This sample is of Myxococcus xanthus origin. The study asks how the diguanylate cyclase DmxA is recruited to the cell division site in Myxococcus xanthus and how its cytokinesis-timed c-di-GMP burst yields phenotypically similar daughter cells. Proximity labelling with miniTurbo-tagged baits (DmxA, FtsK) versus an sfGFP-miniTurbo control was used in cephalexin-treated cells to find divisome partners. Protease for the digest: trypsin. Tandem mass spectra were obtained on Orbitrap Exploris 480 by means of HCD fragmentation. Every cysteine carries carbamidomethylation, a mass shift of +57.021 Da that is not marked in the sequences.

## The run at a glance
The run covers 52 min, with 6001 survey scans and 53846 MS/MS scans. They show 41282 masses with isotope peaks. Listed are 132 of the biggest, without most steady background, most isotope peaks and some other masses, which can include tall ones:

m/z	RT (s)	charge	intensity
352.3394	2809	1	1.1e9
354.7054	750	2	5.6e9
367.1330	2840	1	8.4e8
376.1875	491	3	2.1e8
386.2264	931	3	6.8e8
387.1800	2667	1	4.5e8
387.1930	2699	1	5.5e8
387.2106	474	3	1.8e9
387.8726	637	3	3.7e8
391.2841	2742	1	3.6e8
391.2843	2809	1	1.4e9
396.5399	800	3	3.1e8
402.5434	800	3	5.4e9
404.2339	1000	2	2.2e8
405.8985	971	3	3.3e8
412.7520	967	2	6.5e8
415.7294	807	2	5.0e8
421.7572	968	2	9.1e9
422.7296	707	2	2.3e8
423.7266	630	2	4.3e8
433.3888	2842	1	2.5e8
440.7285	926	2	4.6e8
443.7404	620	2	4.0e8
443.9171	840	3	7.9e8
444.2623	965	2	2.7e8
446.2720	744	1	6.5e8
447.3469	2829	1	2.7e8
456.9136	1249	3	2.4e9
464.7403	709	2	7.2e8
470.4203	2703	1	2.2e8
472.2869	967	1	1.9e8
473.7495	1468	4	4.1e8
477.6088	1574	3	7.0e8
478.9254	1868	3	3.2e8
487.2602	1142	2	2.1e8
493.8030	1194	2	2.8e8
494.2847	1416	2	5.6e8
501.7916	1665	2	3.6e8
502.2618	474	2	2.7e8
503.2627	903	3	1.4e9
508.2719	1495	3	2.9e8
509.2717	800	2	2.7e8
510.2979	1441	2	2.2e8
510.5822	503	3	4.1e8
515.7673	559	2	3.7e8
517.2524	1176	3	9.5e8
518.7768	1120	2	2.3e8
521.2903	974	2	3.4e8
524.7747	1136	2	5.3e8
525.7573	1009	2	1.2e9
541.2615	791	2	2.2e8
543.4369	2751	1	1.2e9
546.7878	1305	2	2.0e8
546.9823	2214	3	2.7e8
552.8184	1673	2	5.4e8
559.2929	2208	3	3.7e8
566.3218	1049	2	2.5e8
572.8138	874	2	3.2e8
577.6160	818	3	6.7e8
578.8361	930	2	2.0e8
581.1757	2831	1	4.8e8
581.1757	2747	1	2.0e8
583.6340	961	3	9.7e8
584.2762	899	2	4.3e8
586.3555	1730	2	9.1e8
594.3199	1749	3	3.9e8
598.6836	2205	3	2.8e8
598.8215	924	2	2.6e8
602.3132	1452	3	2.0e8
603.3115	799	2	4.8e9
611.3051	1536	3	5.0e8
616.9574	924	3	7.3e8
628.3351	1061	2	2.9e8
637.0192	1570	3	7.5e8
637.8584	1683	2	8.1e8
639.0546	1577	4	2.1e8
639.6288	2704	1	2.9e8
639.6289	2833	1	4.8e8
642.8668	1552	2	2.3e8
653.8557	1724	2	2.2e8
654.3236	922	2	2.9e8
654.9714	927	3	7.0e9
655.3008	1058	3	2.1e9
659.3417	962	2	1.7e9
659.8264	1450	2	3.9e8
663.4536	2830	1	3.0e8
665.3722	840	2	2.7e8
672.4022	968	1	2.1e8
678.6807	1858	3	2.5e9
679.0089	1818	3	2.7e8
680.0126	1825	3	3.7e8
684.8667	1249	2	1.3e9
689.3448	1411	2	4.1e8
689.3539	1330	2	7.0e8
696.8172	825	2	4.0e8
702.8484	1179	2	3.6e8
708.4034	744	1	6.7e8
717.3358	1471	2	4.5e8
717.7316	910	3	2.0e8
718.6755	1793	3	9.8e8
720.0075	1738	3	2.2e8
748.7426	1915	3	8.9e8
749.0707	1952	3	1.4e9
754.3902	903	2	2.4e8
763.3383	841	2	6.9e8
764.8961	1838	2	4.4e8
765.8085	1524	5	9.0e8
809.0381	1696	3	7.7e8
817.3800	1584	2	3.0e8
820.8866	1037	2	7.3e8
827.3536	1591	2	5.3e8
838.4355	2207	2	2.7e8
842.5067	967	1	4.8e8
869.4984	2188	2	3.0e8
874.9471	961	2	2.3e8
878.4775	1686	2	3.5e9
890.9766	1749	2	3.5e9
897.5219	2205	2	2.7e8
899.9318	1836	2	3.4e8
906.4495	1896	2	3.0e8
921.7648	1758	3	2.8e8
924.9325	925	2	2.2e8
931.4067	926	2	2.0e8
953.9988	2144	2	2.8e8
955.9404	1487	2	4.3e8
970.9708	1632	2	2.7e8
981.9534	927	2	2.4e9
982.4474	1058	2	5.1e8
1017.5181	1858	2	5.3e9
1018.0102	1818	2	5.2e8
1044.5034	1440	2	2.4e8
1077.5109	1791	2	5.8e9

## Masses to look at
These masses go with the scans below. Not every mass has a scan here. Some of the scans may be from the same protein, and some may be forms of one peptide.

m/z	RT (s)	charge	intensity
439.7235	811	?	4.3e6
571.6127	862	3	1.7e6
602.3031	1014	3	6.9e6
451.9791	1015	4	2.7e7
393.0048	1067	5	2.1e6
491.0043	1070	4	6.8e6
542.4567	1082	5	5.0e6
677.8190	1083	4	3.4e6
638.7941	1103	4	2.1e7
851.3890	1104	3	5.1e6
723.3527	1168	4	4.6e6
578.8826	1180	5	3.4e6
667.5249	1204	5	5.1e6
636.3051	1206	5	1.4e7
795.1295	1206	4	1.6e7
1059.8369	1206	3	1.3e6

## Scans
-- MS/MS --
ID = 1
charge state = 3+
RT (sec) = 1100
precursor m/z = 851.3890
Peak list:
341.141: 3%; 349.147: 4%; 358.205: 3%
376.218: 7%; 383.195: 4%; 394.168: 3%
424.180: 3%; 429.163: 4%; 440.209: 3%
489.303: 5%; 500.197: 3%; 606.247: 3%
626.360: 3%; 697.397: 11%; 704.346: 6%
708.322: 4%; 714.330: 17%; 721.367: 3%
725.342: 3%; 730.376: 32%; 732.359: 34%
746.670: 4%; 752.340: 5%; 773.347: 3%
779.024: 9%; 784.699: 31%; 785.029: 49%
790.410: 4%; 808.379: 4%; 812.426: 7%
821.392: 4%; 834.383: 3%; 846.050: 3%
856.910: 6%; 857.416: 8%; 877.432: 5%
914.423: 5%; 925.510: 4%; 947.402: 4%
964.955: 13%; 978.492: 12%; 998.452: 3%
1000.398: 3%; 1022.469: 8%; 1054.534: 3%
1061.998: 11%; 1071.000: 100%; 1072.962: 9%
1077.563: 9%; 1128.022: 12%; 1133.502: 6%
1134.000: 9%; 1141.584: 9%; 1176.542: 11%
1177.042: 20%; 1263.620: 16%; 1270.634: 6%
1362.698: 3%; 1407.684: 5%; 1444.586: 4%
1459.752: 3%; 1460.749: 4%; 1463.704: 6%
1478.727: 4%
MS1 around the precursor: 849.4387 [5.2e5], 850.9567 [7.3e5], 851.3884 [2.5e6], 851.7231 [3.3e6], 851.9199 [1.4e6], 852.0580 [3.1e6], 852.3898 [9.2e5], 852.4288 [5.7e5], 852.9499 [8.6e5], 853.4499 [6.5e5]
Assignment: EAPNPDTDAYAHESELDAHLQTK [firm]
Labelled peaks: [(1071.000, "y19(2+)"), (785.029, "y21(3+) isotope"), (784.699, "y21(3+)"), (1177.042, "y21(2+) isotope"), (964.955, "y17(2+)"), (1128.022, "y20(2+)"), (697.397, "y6"), (1061.998, "y19-H2O(2+)"), (1176.542, "y21(2+)"), (1141.584, "y10"), (1022.469, "y18(2+)"), (857.416, "y15(2+) isotope"), (376.218, "y3"), (812.426, "y7"), (856.910, "y15(2+)"), (1270.634, "y11"), (704.346, "y12(2+)"), (752.340, "y20(3+)"), (1407.684, "y12"), (489.303, "y4"), (914.423, "y16(2+)"), (925.510, "y8"), (1478.727, "y13"), (429.163, "int(PDTD)"), (821.392, "y14(2+)"), (808.379, "y22(3+)"), (626.360, "y5"), (424.180, "int(PNPD)"), (1054.534, "y9"), (606.247, "b6-H2O"), (358.205, "y3-H2O"), (394.168, "b4-H2O"), (500.197, "int(PDTDA)")]

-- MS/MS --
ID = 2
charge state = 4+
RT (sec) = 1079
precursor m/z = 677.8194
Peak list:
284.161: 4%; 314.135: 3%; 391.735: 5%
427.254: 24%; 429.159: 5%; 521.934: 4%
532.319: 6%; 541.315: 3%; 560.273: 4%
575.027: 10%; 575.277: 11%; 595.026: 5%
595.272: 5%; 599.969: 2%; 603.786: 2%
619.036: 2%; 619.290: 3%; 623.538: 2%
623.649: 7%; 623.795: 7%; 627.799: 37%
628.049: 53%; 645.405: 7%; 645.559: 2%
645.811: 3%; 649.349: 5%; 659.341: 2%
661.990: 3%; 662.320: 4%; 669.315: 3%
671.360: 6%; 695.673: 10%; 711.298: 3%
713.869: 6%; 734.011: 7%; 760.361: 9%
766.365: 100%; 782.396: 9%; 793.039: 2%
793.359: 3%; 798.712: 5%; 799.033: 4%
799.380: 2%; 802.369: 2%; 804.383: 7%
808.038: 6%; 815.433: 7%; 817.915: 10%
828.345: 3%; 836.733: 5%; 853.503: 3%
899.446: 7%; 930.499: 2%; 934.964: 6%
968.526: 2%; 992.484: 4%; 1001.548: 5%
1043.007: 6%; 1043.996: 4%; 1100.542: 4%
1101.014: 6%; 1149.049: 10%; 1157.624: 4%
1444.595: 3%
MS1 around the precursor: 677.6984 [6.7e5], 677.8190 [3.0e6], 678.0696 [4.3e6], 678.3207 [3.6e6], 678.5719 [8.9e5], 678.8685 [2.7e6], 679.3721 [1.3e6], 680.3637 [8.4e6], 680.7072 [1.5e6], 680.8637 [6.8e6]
Relative to scan 1, the neutral mass is about 156.10 Da heavier. Moved by the same mass, divided by the ion's charge: scan 1's y3 to 532.319 (y4 here), y4 to 645.405 (y5 here), y6 to 853.503 (y7 here), y7 to 968.526 (y8 here), y12(2+) to 782.396 (y13(2+) here).
Assignment: EAPNPDTDAYAHESELDAHLQTKR [firm]
Labelled peaks: [(766.365, "y20(3+)"), (628.049, "y22(4+) isotope"), (627.799, "y22(4+)"), (427.254, "y7(2+)"), (695.673, "y18(3+)"), (1149.049, "y20(2+)"), (817.915, "y14(2+)"), (782.396, "y13(2+)"), (623.649, "y16(3+)"), (804.383, "y21(3+)"), (899.446, "y15(2+)"), (645.405, "y5"), (734.011, "y19(3+)"), (934.964, "y16(2+)"), (1043.007, "y18(2+)"), (713.869, "y12(2+)"), (532.319, "y4"), (649.349, "y11(2+)"), (836.733, "y22(3+)"), (429.159, "int(PDTD)"), (391.735, "y6(2+)"), (992.484, "y17(2+)"), (662.320, "y17(3+) isotope"), (521.934, "y13(3+)"), (541.315, "y9(2+)"), (645.811, "y23(4+) isotope"), (661.990, "y17(3+)"), (314.135, "int(PDT)"), (853.503, "y7"), (599.969, "y15(3+)"), (968.526, "y8"), (645.559, "y23(4+)")]

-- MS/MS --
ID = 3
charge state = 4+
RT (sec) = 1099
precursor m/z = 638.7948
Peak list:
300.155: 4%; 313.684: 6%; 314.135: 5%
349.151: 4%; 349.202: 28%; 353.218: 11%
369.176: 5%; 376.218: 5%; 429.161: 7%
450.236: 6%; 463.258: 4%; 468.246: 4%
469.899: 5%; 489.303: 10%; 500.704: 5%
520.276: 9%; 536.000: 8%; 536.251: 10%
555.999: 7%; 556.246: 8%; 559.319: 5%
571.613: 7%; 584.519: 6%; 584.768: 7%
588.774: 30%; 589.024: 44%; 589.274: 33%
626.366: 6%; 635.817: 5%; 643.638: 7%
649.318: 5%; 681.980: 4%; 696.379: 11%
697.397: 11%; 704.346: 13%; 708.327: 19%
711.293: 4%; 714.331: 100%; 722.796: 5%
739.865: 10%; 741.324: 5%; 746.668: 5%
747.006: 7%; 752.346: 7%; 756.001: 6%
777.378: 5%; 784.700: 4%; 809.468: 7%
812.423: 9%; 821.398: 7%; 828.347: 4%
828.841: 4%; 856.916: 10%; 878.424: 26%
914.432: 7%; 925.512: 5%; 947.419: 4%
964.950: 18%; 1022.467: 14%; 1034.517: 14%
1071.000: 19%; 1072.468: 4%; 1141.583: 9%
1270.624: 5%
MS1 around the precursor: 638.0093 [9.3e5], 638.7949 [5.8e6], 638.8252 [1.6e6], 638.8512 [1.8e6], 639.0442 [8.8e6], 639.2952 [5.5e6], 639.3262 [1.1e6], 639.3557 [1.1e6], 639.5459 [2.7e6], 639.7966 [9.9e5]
The same neutral mass as scan 1, at another charge and at about the same time. Shared peaks include that scan's y14(2+), y15(2+), y16(2+), y17(2+), y18(2+), y19(2+), y20(3+) and y21(3+).
Assignment: EAPNPDTDAYAHESELDAHLQTK [firm]
Labelled peaks: [(714.331, "y19(3+)"), (589.024, "y21(4+) isotope"), (589.274, "y21(4+) 2nd isotope"), (588.774, "y21(4+)"), (349.202, "y6(2+)"), (1071.000, "y19(2+)"), (964.950, "y17(2+)"), (1022.467, "y18(2+)"), (704.346, "y12(2+)"), (697.397, "y6"), (489.303, "y4"), (739.865, "y13(2+)"), (856.916, "y15(2+)"), (812.423, "y7"), (1141.583, "y10"), (571.613, "y15(3+)"), (821.398, "y14(2+)"), (752.346, "y20(3+)"), (914.432, "y16(2+)"), (429.161, "int(PDTD)"), (643.638, "y17(3+)"), (626.366, "y5"), (313.684, "y5(2+)"), (1270.624, "y11"), (469.899, "y12(3+)"), (376.218, "y3"), (925.512, "y8"), (314.135, "int(PDT)"), (635.817, "y11(2+)"), (300.155, "int(LDA)"), (681.980, "y18(3+)"), (463.258, "y8(2+)"), (784.700, "y21(3+)")]

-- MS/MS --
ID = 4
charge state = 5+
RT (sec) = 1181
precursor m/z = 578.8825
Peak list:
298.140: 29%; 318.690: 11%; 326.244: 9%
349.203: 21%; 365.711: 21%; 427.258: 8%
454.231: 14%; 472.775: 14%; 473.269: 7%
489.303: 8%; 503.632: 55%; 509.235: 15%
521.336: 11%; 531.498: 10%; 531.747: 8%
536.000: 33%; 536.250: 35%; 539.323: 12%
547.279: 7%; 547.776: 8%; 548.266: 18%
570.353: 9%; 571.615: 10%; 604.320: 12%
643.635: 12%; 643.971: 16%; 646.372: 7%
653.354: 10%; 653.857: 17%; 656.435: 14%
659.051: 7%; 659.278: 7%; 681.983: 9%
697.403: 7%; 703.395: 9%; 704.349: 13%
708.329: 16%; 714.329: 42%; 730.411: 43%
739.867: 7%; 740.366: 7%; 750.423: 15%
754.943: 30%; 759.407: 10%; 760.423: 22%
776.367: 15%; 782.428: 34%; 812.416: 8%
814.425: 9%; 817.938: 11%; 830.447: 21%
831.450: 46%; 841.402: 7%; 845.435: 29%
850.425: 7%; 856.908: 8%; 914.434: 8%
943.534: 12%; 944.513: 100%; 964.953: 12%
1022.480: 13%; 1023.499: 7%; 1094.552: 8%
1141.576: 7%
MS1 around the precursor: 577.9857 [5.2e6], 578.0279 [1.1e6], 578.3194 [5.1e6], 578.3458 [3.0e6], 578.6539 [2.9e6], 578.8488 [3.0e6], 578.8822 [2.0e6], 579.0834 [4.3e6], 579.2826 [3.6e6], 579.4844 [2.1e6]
Relative to scan 3, the neutral mass is about 338.23 Da heavier. The peaks in common include that scan's y15(2+), y15(3+), y16(2+), y17(2+), y17(3+), y18(2+), y18(3+) and y19(3+).
Assignment: LKPEAPNPDTDAYAHESELDAHLQTK [firm]
Labelled peaks: [(714.329, "y19(3+)"), (298.140, "int(PEA)"), (830.447, "b8-NH3"), (349.203, "y6(2+)"), (643.971, "y17(3+) isotope"), (750.423, "b7"), (509.235, "int(PEAPN)"), (704.349, "y12(2+)"), (1022.480, "y18(2+)"), (643.635, "y17(3+)"), (539.323, "b5"), (964.953, "y17(2+)"), (318.690, "b6(2+)"), (571.615, "y15(3+)"), (681.983, "y18(3+)"), (489.303, "y4"), (856.908, "y15(2+)"), (812.416, "y7"), (914.434, "y16(2+)"), (740.366, "y13(2+) isotope"), (739.867, "y13(2+)"), (1141.576, "y10"), (697.403, "y6")]

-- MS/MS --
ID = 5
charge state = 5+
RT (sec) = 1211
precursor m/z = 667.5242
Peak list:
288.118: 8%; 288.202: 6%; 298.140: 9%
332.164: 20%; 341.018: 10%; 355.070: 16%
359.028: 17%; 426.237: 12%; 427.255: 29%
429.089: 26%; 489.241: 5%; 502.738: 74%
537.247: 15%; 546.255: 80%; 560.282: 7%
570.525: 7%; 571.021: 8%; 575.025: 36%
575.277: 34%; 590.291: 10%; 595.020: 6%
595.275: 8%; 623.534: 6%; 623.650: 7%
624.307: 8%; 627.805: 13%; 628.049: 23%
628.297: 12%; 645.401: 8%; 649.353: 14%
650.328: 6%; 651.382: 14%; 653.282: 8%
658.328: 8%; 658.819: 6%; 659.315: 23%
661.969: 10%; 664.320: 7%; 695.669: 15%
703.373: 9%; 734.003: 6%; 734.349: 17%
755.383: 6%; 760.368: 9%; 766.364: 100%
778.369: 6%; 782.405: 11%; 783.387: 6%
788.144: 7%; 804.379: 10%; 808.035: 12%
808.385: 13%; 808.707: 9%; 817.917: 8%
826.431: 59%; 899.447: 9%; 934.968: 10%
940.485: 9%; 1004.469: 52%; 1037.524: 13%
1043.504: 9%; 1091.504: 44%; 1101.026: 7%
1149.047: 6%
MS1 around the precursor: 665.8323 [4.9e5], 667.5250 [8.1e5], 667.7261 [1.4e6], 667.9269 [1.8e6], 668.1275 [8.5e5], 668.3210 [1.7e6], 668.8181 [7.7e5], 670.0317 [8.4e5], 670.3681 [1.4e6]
Compared with scan 2, this peptide measures about 625.34 Da heavier. Shared peaks include scan 2's y15(2+), y16(2+), y16(3+), y18(3+), y19(3+), y20(2+), y20(3+) and y21(3+).
Assignment: ADTLKPEAPNPDTDAYAHESELDAHLQTKR [good]
Labelled peaks: [(766.364, "y20(3+)"), (826.431, "b8"), (1091.504, "y19-H2O(2+)"), (427.255, "y7(2+)"), (695.669, "y18(3+)"), (649.353, "y11(2+)"), (1037.524, "b10"), (426.237, "int(KPEA)"), (782.405, "y13(2+)"), (804.379, "y21(3+)"), (934.968, "y16(2+)"), (899.447, "y15(2+)"), (298.140, "int(PEA)"), (817.917, "y14(2+)"), (288.118, "b3"), (645.401, "y5"), (623.650, "y16(3+)"), (734.003, "y19(3+)"), (1149.047, "y20(2+)"), (755.383, "b7")]

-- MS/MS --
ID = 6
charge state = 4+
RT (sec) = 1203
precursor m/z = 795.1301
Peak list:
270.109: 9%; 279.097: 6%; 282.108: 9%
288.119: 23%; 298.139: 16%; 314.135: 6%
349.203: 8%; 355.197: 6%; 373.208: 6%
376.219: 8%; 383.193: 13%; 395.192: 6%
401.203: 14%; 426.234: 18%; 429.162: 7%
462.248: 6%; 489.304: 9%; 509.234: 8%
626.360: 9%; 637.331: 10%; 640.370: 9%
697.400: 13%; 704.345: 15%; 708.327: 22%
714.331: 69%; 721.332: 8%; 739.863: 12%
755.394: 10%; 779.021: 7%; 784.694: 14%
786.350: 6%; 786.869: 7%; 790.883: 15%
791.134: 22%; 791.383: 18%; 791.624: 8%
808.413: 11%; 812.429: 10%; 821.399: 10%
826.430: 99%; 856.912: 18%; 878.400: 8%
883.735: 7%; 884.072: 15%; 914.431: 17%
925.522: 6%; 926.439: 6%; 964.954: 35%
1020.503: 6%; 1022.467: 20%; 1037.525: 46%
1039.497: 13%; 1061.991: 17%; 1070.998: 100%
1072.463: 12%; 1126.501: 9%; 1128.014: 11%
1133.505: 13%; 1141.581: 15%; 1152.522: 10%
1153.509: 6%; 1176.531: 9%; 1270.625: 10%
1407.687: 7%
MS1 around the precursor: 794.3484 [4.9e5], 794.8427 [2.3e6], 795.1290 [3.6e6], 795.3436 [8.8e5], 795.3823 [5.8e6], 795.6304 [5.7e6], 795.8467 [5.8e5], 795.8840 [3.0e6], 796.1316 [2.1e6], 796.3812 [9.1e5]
Compared with scan 5, the neutral mass is about 156.09 Da lighter. The peaks in common include scan 5's b3, b7, b8 and b10. Moved by the same mass, divided by the ion's charge: scan 5's y5 to 489.304 (y4 here), y7(2+) to 349.203 (y6(2+) here), y13(2+) to 704.345 (y12(2+) here), y14(2+) to 739.863 (y13(2+) here), y15(2+) to 821.399 (y14(2+) here).
Assignment: ADTLKPEAPNPDTDAYAHESELDAHLQTK [firm]
Labelled peaks: [(1070.998, "y19(2+)"), (826.430, "b8"), (714.331, "y19(3+)"), (1037.525, "b10"), (964.954, "y17(2+)"), (288.119, "b3"), (791.134, "precursor-NH3(4+) isotope"), (1022.467, "y18(2+)"), (856.912, "y15(2+)"), (426.234, "int(KPEA)"), (791.383, "precursor-NH3(4+) 2nd isotope"), (914.431, "y16(2+)"), (1061.991, "y19-H2O(2+)"), (298.139, "int(PEA)"), (1141.581, "y10"), (884.072, "y24(3+) isotope"), (704.345, "y12(2+)"), (790.883, "precursor-NH3(4+)"), (401.203, "b4"), (784.694, "y21(3+)"), (383.193, "b4-H2O"), (697.400, "y6"), (739.863, "y13(2+)"), (1128.014, "y20(2+)"), (808.413, "b8-H2O"), (821.399, "y14(2+)"), (755.394, "b7"), (812.429, "y7"), (1270.625, "y11"), (489.304, "y4"), (1176.531, "y21(2+)"), (270.109, "b3-H2O"), (349.203, "y6(2+)"), (376.219, "y3"), (509.234, "int(PEAPN)"), (429.162, "int(PDTD)"), (883.735, "y24(3+)"), (1407.687, "y12"), (926.439, "y25(3+)"), (314.135, "int(PDT)"), (462.248, "b9(2+)"), (355.197, "int(KPE)"), (395.192, "int(PEAP)"), (373.208, "a4"), (1020.503, "b10-NH3")]

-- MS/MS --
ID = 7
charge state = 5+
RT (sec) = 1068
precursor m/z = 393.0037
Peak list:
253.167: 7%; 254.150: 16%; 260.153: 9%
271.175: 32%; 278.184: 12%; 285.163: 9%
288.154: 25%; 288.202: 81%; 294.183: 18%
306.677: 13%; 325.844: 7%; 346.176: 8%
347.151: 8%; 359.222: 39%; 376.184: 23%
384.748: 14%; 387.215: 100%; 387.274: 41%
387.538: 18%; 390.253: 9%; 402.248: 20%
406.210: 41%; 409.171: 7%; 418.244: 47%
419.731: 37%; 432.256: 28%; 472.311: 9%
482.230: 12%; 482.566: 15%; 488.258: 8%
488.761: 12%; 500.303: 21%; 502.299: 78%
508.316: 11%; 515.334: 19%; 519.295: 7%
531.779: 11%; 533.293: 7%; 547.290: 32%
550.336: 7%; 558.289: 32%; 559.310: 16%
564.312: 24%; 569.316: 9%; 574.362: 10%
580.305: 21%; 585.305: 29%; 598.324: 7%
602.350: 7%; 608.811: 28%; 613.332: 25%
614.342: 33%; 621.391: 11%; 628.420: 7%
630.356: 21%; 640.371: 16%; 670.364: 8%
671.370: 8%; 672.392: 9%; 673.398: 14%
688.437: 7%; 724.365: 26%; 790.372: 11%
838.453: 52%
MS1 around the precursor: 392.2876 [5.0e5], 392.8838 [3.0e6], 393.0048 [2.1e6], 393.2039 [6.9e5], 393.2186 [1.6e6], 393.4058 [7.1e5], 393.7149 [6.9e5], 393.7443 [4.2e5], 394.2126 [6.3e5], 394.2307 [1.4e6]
Assignment: RMVINMGPSHPATHGTVR [firm]
Labelled peaks: [(387.215, "b3"), (838.453, "y8"), (406.210, "y12(3+)"), (359.222, "a3"), (419.731, "y8(2+)"), (614.342, "b5"), (608.811, "y12(2+)"), (432.256, "y4"), (724.365, "y7-NH3"), (288.154, "b2"), (580.305, "y11(2+)"), (500.303, "b4"), (531.779, "y10(2+)"), (285.163, "y5(2+)"), (472.311, "a4"), (569.316, "y5"), (260.153, "a2"), (488.258, "y9(2+)"), (670.364, "y6"), (325.844, "y9(3+)")]
Probably mixed in: KAAFEQDVLR/3 at m/z 392.88, with b3 271.175, y2 288.202, y3 387.274, b4 418.244, y4 502.299, b5 547.290, y5 630.356, b7 790.372

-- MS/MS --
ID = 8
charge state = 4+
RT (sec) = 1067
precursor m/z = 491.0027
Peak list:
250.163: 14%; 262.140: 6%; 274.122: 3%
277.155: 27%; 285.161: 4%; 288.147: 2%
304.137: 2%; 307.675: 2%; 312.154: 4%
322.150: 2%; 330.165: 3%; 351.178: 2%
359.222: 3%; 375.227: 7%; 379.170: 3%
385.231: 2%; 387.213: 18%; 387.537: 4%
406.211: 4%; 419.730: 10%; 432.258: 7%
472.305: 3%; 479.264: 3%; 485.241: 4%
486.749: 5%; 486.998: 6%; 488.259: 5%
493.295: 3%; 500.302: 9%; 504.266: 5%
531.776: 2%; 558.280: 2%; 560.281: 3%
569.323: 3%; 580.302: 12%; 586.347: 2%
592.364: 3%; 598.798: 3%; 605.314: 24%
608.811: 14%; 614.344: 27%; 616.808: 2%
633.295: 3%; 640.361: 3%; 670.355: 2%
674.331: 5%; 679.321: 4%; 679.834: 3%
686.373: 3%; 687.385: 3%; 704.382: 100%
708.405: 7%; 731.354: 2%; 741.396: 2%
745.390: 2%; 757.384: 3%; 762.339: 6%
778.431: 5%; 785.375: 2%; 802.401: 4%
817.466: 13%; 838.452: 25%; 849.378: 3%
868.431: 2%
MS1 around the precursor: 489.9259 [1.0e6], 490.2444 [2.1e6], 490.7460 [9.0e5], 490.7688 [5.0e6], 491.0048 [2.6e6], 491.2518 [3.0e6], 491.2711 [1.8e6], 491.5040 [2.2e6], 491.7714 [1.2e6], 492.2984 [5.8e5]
Same neutral mass as scan 7, in a different charge state and at about the same time. The peaks in common include that scan's y6, y8, y8(2+), y9(2+), y10(2+), y11(2+), y12(2+) and y12(3+).
Assignment: RMVINMGPSHPATHGTVR [firm]
Labelled peaks: [(614.344, "b5"), (838.452, "y8"), (387.213, "b3"), (608.811, "y12(2+)"), (580.302, "y11(2+)"), (419.730, "y8(2+)"), (500.302, "b4"), (432.258, "y4"), (486.998, "precursor-NH3(4+) isotope"), (488.259, "y9(2+)"), (486.749, "precursor-NH3(4+)"), (674.331, "y13(2+)"), (406.211, "y12(3+)"), (802.401, "b7"), (285.161, "y5(2+)"), (485.241, "b9-NH3(2+)"), (569.323, "y5"), (379.170, "int(GPSH)"), (359.222, "a3"), (472.305, "a4"), (531.776, "y10(2+)"), (785.375, "b7-NH3"), (745.390, "b6"), (731.354, "y14(2+)"), (322.150, "int(PSH)"), (741.396, "y7"), (586.347, "a5"), (307.675, "b5(2+)"), (288.147, "b2"), (670.355, "y6")]
Probably mixed in: YIVTELDK/2 at m/z 490.77, with y2 262.140, b2 277.155, y4 504.266, y5 605.314, y6 704.382, y7 817.466

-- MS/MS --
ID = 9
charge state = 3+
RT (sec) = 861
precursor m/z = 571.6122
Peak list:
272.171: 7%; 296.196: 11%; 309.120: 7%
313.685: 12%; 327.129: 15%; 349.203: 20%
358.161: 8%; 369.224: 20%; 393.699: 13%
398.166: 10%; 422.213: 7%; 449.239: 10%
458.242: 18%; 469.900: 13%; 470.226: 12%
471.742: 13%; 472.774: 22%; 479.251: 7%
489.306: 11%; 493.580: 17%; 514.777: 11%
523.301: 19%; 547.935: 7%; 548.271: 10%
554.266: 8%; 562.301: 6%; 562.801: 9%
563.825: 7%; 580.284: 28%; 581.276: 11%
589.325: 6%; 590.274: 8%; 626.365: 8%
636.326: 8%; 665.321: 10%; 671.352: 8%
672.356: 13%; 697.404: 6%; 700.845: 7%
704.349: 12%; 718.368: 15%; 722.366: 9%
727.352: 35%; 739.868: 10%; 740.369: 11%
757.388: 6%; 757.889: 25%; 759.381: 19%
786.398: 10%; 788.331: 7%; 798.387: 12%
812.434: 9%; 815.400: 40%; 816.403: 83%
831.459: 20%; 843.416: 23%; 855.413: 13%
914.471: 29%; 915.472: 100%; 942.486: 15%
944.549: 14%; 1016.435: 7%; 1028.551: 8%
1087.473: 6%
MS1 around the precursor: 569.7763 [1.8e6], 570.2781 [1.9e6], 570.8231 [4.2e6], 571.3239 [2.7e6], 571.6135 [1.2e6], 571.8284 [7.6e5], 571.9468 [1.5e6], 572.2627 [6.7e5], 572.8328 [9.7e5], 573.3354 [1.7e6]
Relative to scan 1, this peptide measures about 839.33 Da lighter. The peaks in common include that scan's y4, y5, y6, y7 and y12(2+).
Assignment: AYAHESELDAHLQTK [good]
Labelled peaks: [(349.203, "y6(2+)"), (493.580, "y13(3+)"), (469.900, "y12(3+)"), (313.685, "y5(2+)"), (704.349, "y12(2+)"), (489.306, "y4"), (740.369, "y13(2+) isotope"), (739.868, "y13(2+)"), (548.271, "y14(3+) isotope"), (812.434, "y7"), (626.365, "y5"), (547.935, "y14(3+)"), (1016.435, "b9"), (788.331, "b7"), (1087.473, "b10"), (697.404, "y6")]

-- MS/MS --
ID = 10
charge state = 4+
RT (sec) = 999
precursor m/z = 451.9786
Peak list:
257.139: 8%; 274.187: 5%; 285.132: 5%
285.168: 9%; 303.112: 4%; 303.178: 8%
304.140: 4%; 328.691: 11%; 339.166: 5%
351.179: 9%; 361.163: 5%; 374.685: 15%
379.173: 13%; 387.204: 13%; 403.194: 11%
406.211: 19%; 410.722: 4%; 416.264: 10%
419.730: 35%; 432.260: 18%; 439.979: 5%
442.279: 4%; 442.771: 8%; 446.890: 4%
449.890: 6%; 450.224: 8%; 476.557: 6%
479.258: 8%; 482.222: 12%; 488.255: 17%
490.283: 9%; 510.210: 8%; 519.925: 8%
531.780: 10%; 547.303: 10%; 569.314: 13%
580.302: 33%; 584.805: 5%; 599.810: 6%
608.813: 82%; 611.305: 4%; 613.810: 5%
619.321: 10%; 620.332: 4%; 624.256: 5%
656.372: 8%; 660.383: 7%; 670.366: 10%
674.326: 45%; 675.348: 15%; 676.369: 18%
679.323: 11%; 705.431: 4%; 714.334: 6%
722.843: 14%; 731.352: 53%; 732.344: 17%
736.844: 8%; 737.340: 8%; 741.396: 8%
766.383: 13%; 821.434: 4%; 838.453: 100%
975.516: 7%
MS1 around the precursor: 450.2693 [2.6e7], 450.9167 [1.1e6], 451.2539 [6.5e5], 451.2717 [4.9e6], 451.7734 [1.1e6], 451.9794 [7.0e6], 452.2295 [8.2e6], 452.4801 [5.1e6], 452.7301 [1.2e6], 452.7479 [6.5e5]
Against scan 8, this peptide measures about 156.10 Da lighter. The peaks in common include scan 8's y8(2+), y9(2+), y10(2+), y11(2+), y12(2+), y12(3+), y13(2+) and y14(2+).
Assignment: MVINMGPSHPATHGTVR [firm]
Labelled peaks: [(838.453, "y8"), (608.813, "y12(2+)"), (731.352, "y14(2+)"), (674.326, "y13(2+)"), (419.730, "y8(2+)"), (580.302, "y11(2+)"), (406.211, "y12(3+)"), (432.260, "y4"), (488.255, "y9(2+)"), (722.843, "y14-NH3(2+)"), (569.314, "y5"), (387.204, "y11(3+)"), (379.173, "int(GPSH)"), (531.780, "y10(2+)"), (670.366, "y6"), (450.224, "y13(3+) isotope"), (741.396, "y7"), (479.258, "y9-H2O(2+)"), (975.516, "y9"), (599.810, "y12-H2O(2+)"), (449.890, "y13(3+)"), (274.187, "y2"), (821.434, "y8-NH3"), (303.112, "int(NMG)"), (410.722, "y8-H2O(2+)")]

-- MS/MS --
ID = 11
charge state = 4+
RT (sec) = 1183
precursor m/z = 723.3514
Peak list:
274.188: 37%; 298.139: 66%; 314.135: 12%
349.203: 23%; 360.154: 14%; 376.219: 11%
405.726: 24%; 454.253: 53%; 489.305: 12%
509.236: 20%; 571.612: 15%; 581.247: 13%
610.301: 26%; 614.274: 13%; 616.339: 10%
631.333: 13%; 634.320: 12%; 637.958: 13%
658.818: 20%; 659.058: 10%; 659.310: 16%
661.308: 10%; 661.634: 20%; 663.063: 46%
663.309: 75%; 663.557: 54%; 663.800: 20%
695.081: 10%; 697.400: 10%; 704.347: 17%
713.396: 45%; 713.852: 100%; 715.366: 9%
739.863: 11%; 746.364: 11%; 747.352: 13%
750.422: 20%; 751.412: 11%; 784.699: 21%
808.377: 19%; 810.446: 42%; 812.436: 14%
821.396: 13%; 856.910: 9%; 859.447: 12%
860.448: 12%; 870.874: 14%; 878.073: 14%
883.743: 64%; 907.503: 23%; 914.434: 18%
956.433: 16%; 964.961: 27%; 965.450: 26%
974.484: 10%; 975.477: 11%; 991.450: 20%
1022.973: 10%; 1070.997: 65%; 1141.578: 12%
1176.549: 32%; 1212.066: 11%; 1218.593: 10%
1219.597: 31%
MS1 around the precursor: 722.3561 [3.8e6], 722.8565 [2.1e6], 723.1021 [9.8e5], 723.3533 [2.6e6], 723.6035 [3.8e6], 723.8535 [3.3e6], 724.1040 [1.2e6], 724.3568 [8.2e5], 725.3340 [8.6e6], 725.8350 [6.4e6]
Same neutral mass as scan 4, at another charge and at about the same time. Shared peaks include that scan's y6(2+), y10, y12(2+), y13(2+), y15(2+), y15(3+), y16(2+) and y17(2+).
Assignment: LKPEAPNPDTDAYAHESELDAHLQTK [firm]
Labelled peaks: [(663.309, "y24(4+) isotope"), (298.139, "int(PEA)"), (1070.997, "y19(2+)"), (883.743, "y24(3+)"), (663.557, "y24(4+) 2nd isotope"), (454.253, "y8-H2O(2+)"), (663.063, "y24(4+)"), (1176.549, "y21(2+)"), (964.961, "y17(2+)"), (907.503, "y8-H2O"), (349.203, "y6(2+)"), (784.699, "y21(3+)"), (750.422, "b7"), (509.236, "int(PEAPN)"), (808.377, "y22(3+)"), (914.434, "y16(2+)"), (704.347, "y12(2+)"), (956.433, "y17-NH3(2+)"), (571.612, "y15(3+)"), (812.436, "y7"), (821.396, "y14(2+)"), (314.135, "int(PDT)"), (489.305, "y4"), (1141.578, "y10"), (1212.066, "y22(2+)"), (376.219, "y3"), (739.863, "y13(2+)"), (697.400, "y6"), (695.081, "y25(4+)"), (856.910, "y15(2+)")]

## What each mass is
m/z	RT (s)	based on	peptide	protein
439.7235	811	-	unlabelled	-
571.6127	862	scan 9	AYAHESELDAHLQTK	nuoD
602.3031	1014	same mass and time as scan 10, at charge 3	MVINMGPSHPATHGTVR	nuoD
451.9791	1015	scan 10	MVINMGPSHPATHGTVR	nuoD
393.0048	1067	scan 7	RMVINMGPSHPATHGTVR	nuoD
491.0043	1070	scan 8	RMVINMGPSHPATHGTVR	nuoD
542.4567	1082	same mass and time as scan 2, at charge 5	EAPNPDTDAYAHESELDAHLQTKR	nuoD
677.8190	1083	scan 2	EAPNPDTDAYAHESELDAHLQTKR	nuoD
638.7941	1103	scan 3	EAPNPDTDAYAHESELDAHLQTK	nuoD
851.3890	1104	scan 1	EAPNPDTDAYAHESELDAHLQTK	nuoD
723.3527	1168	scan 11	LKPEAPNPDTDAYAHESELDAHLQTK	nuoD
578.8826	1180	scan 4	LKPEAPNPDTDAYAHESELDAHLQTK	nuoD
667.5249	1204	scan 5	ADTLKPEAPNPDTDAYAHESELDAHLQTKR	nuoD
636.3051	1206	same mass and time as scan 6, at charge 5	ADTLKPEAPNPDTDAYAHESELDAHLQTK	nuoD
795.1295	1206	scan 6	ADTLKPEAPNPDTDAYAHESELDAHLQTK	nuoD
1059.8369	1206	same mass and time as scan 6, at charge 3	ADTLKPEAPNPDTDAYAHESELDAHLQTK	nuoD

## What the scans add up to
- Scans 1, 2, 3, 4, 5, 6, 7, 8, 9, 10 and 11: 8 peptides of NADH-quinone oxidoreductase subunit D (nuoD, Q1D8S7). These scans cover residues 2-48 of its 415 residues.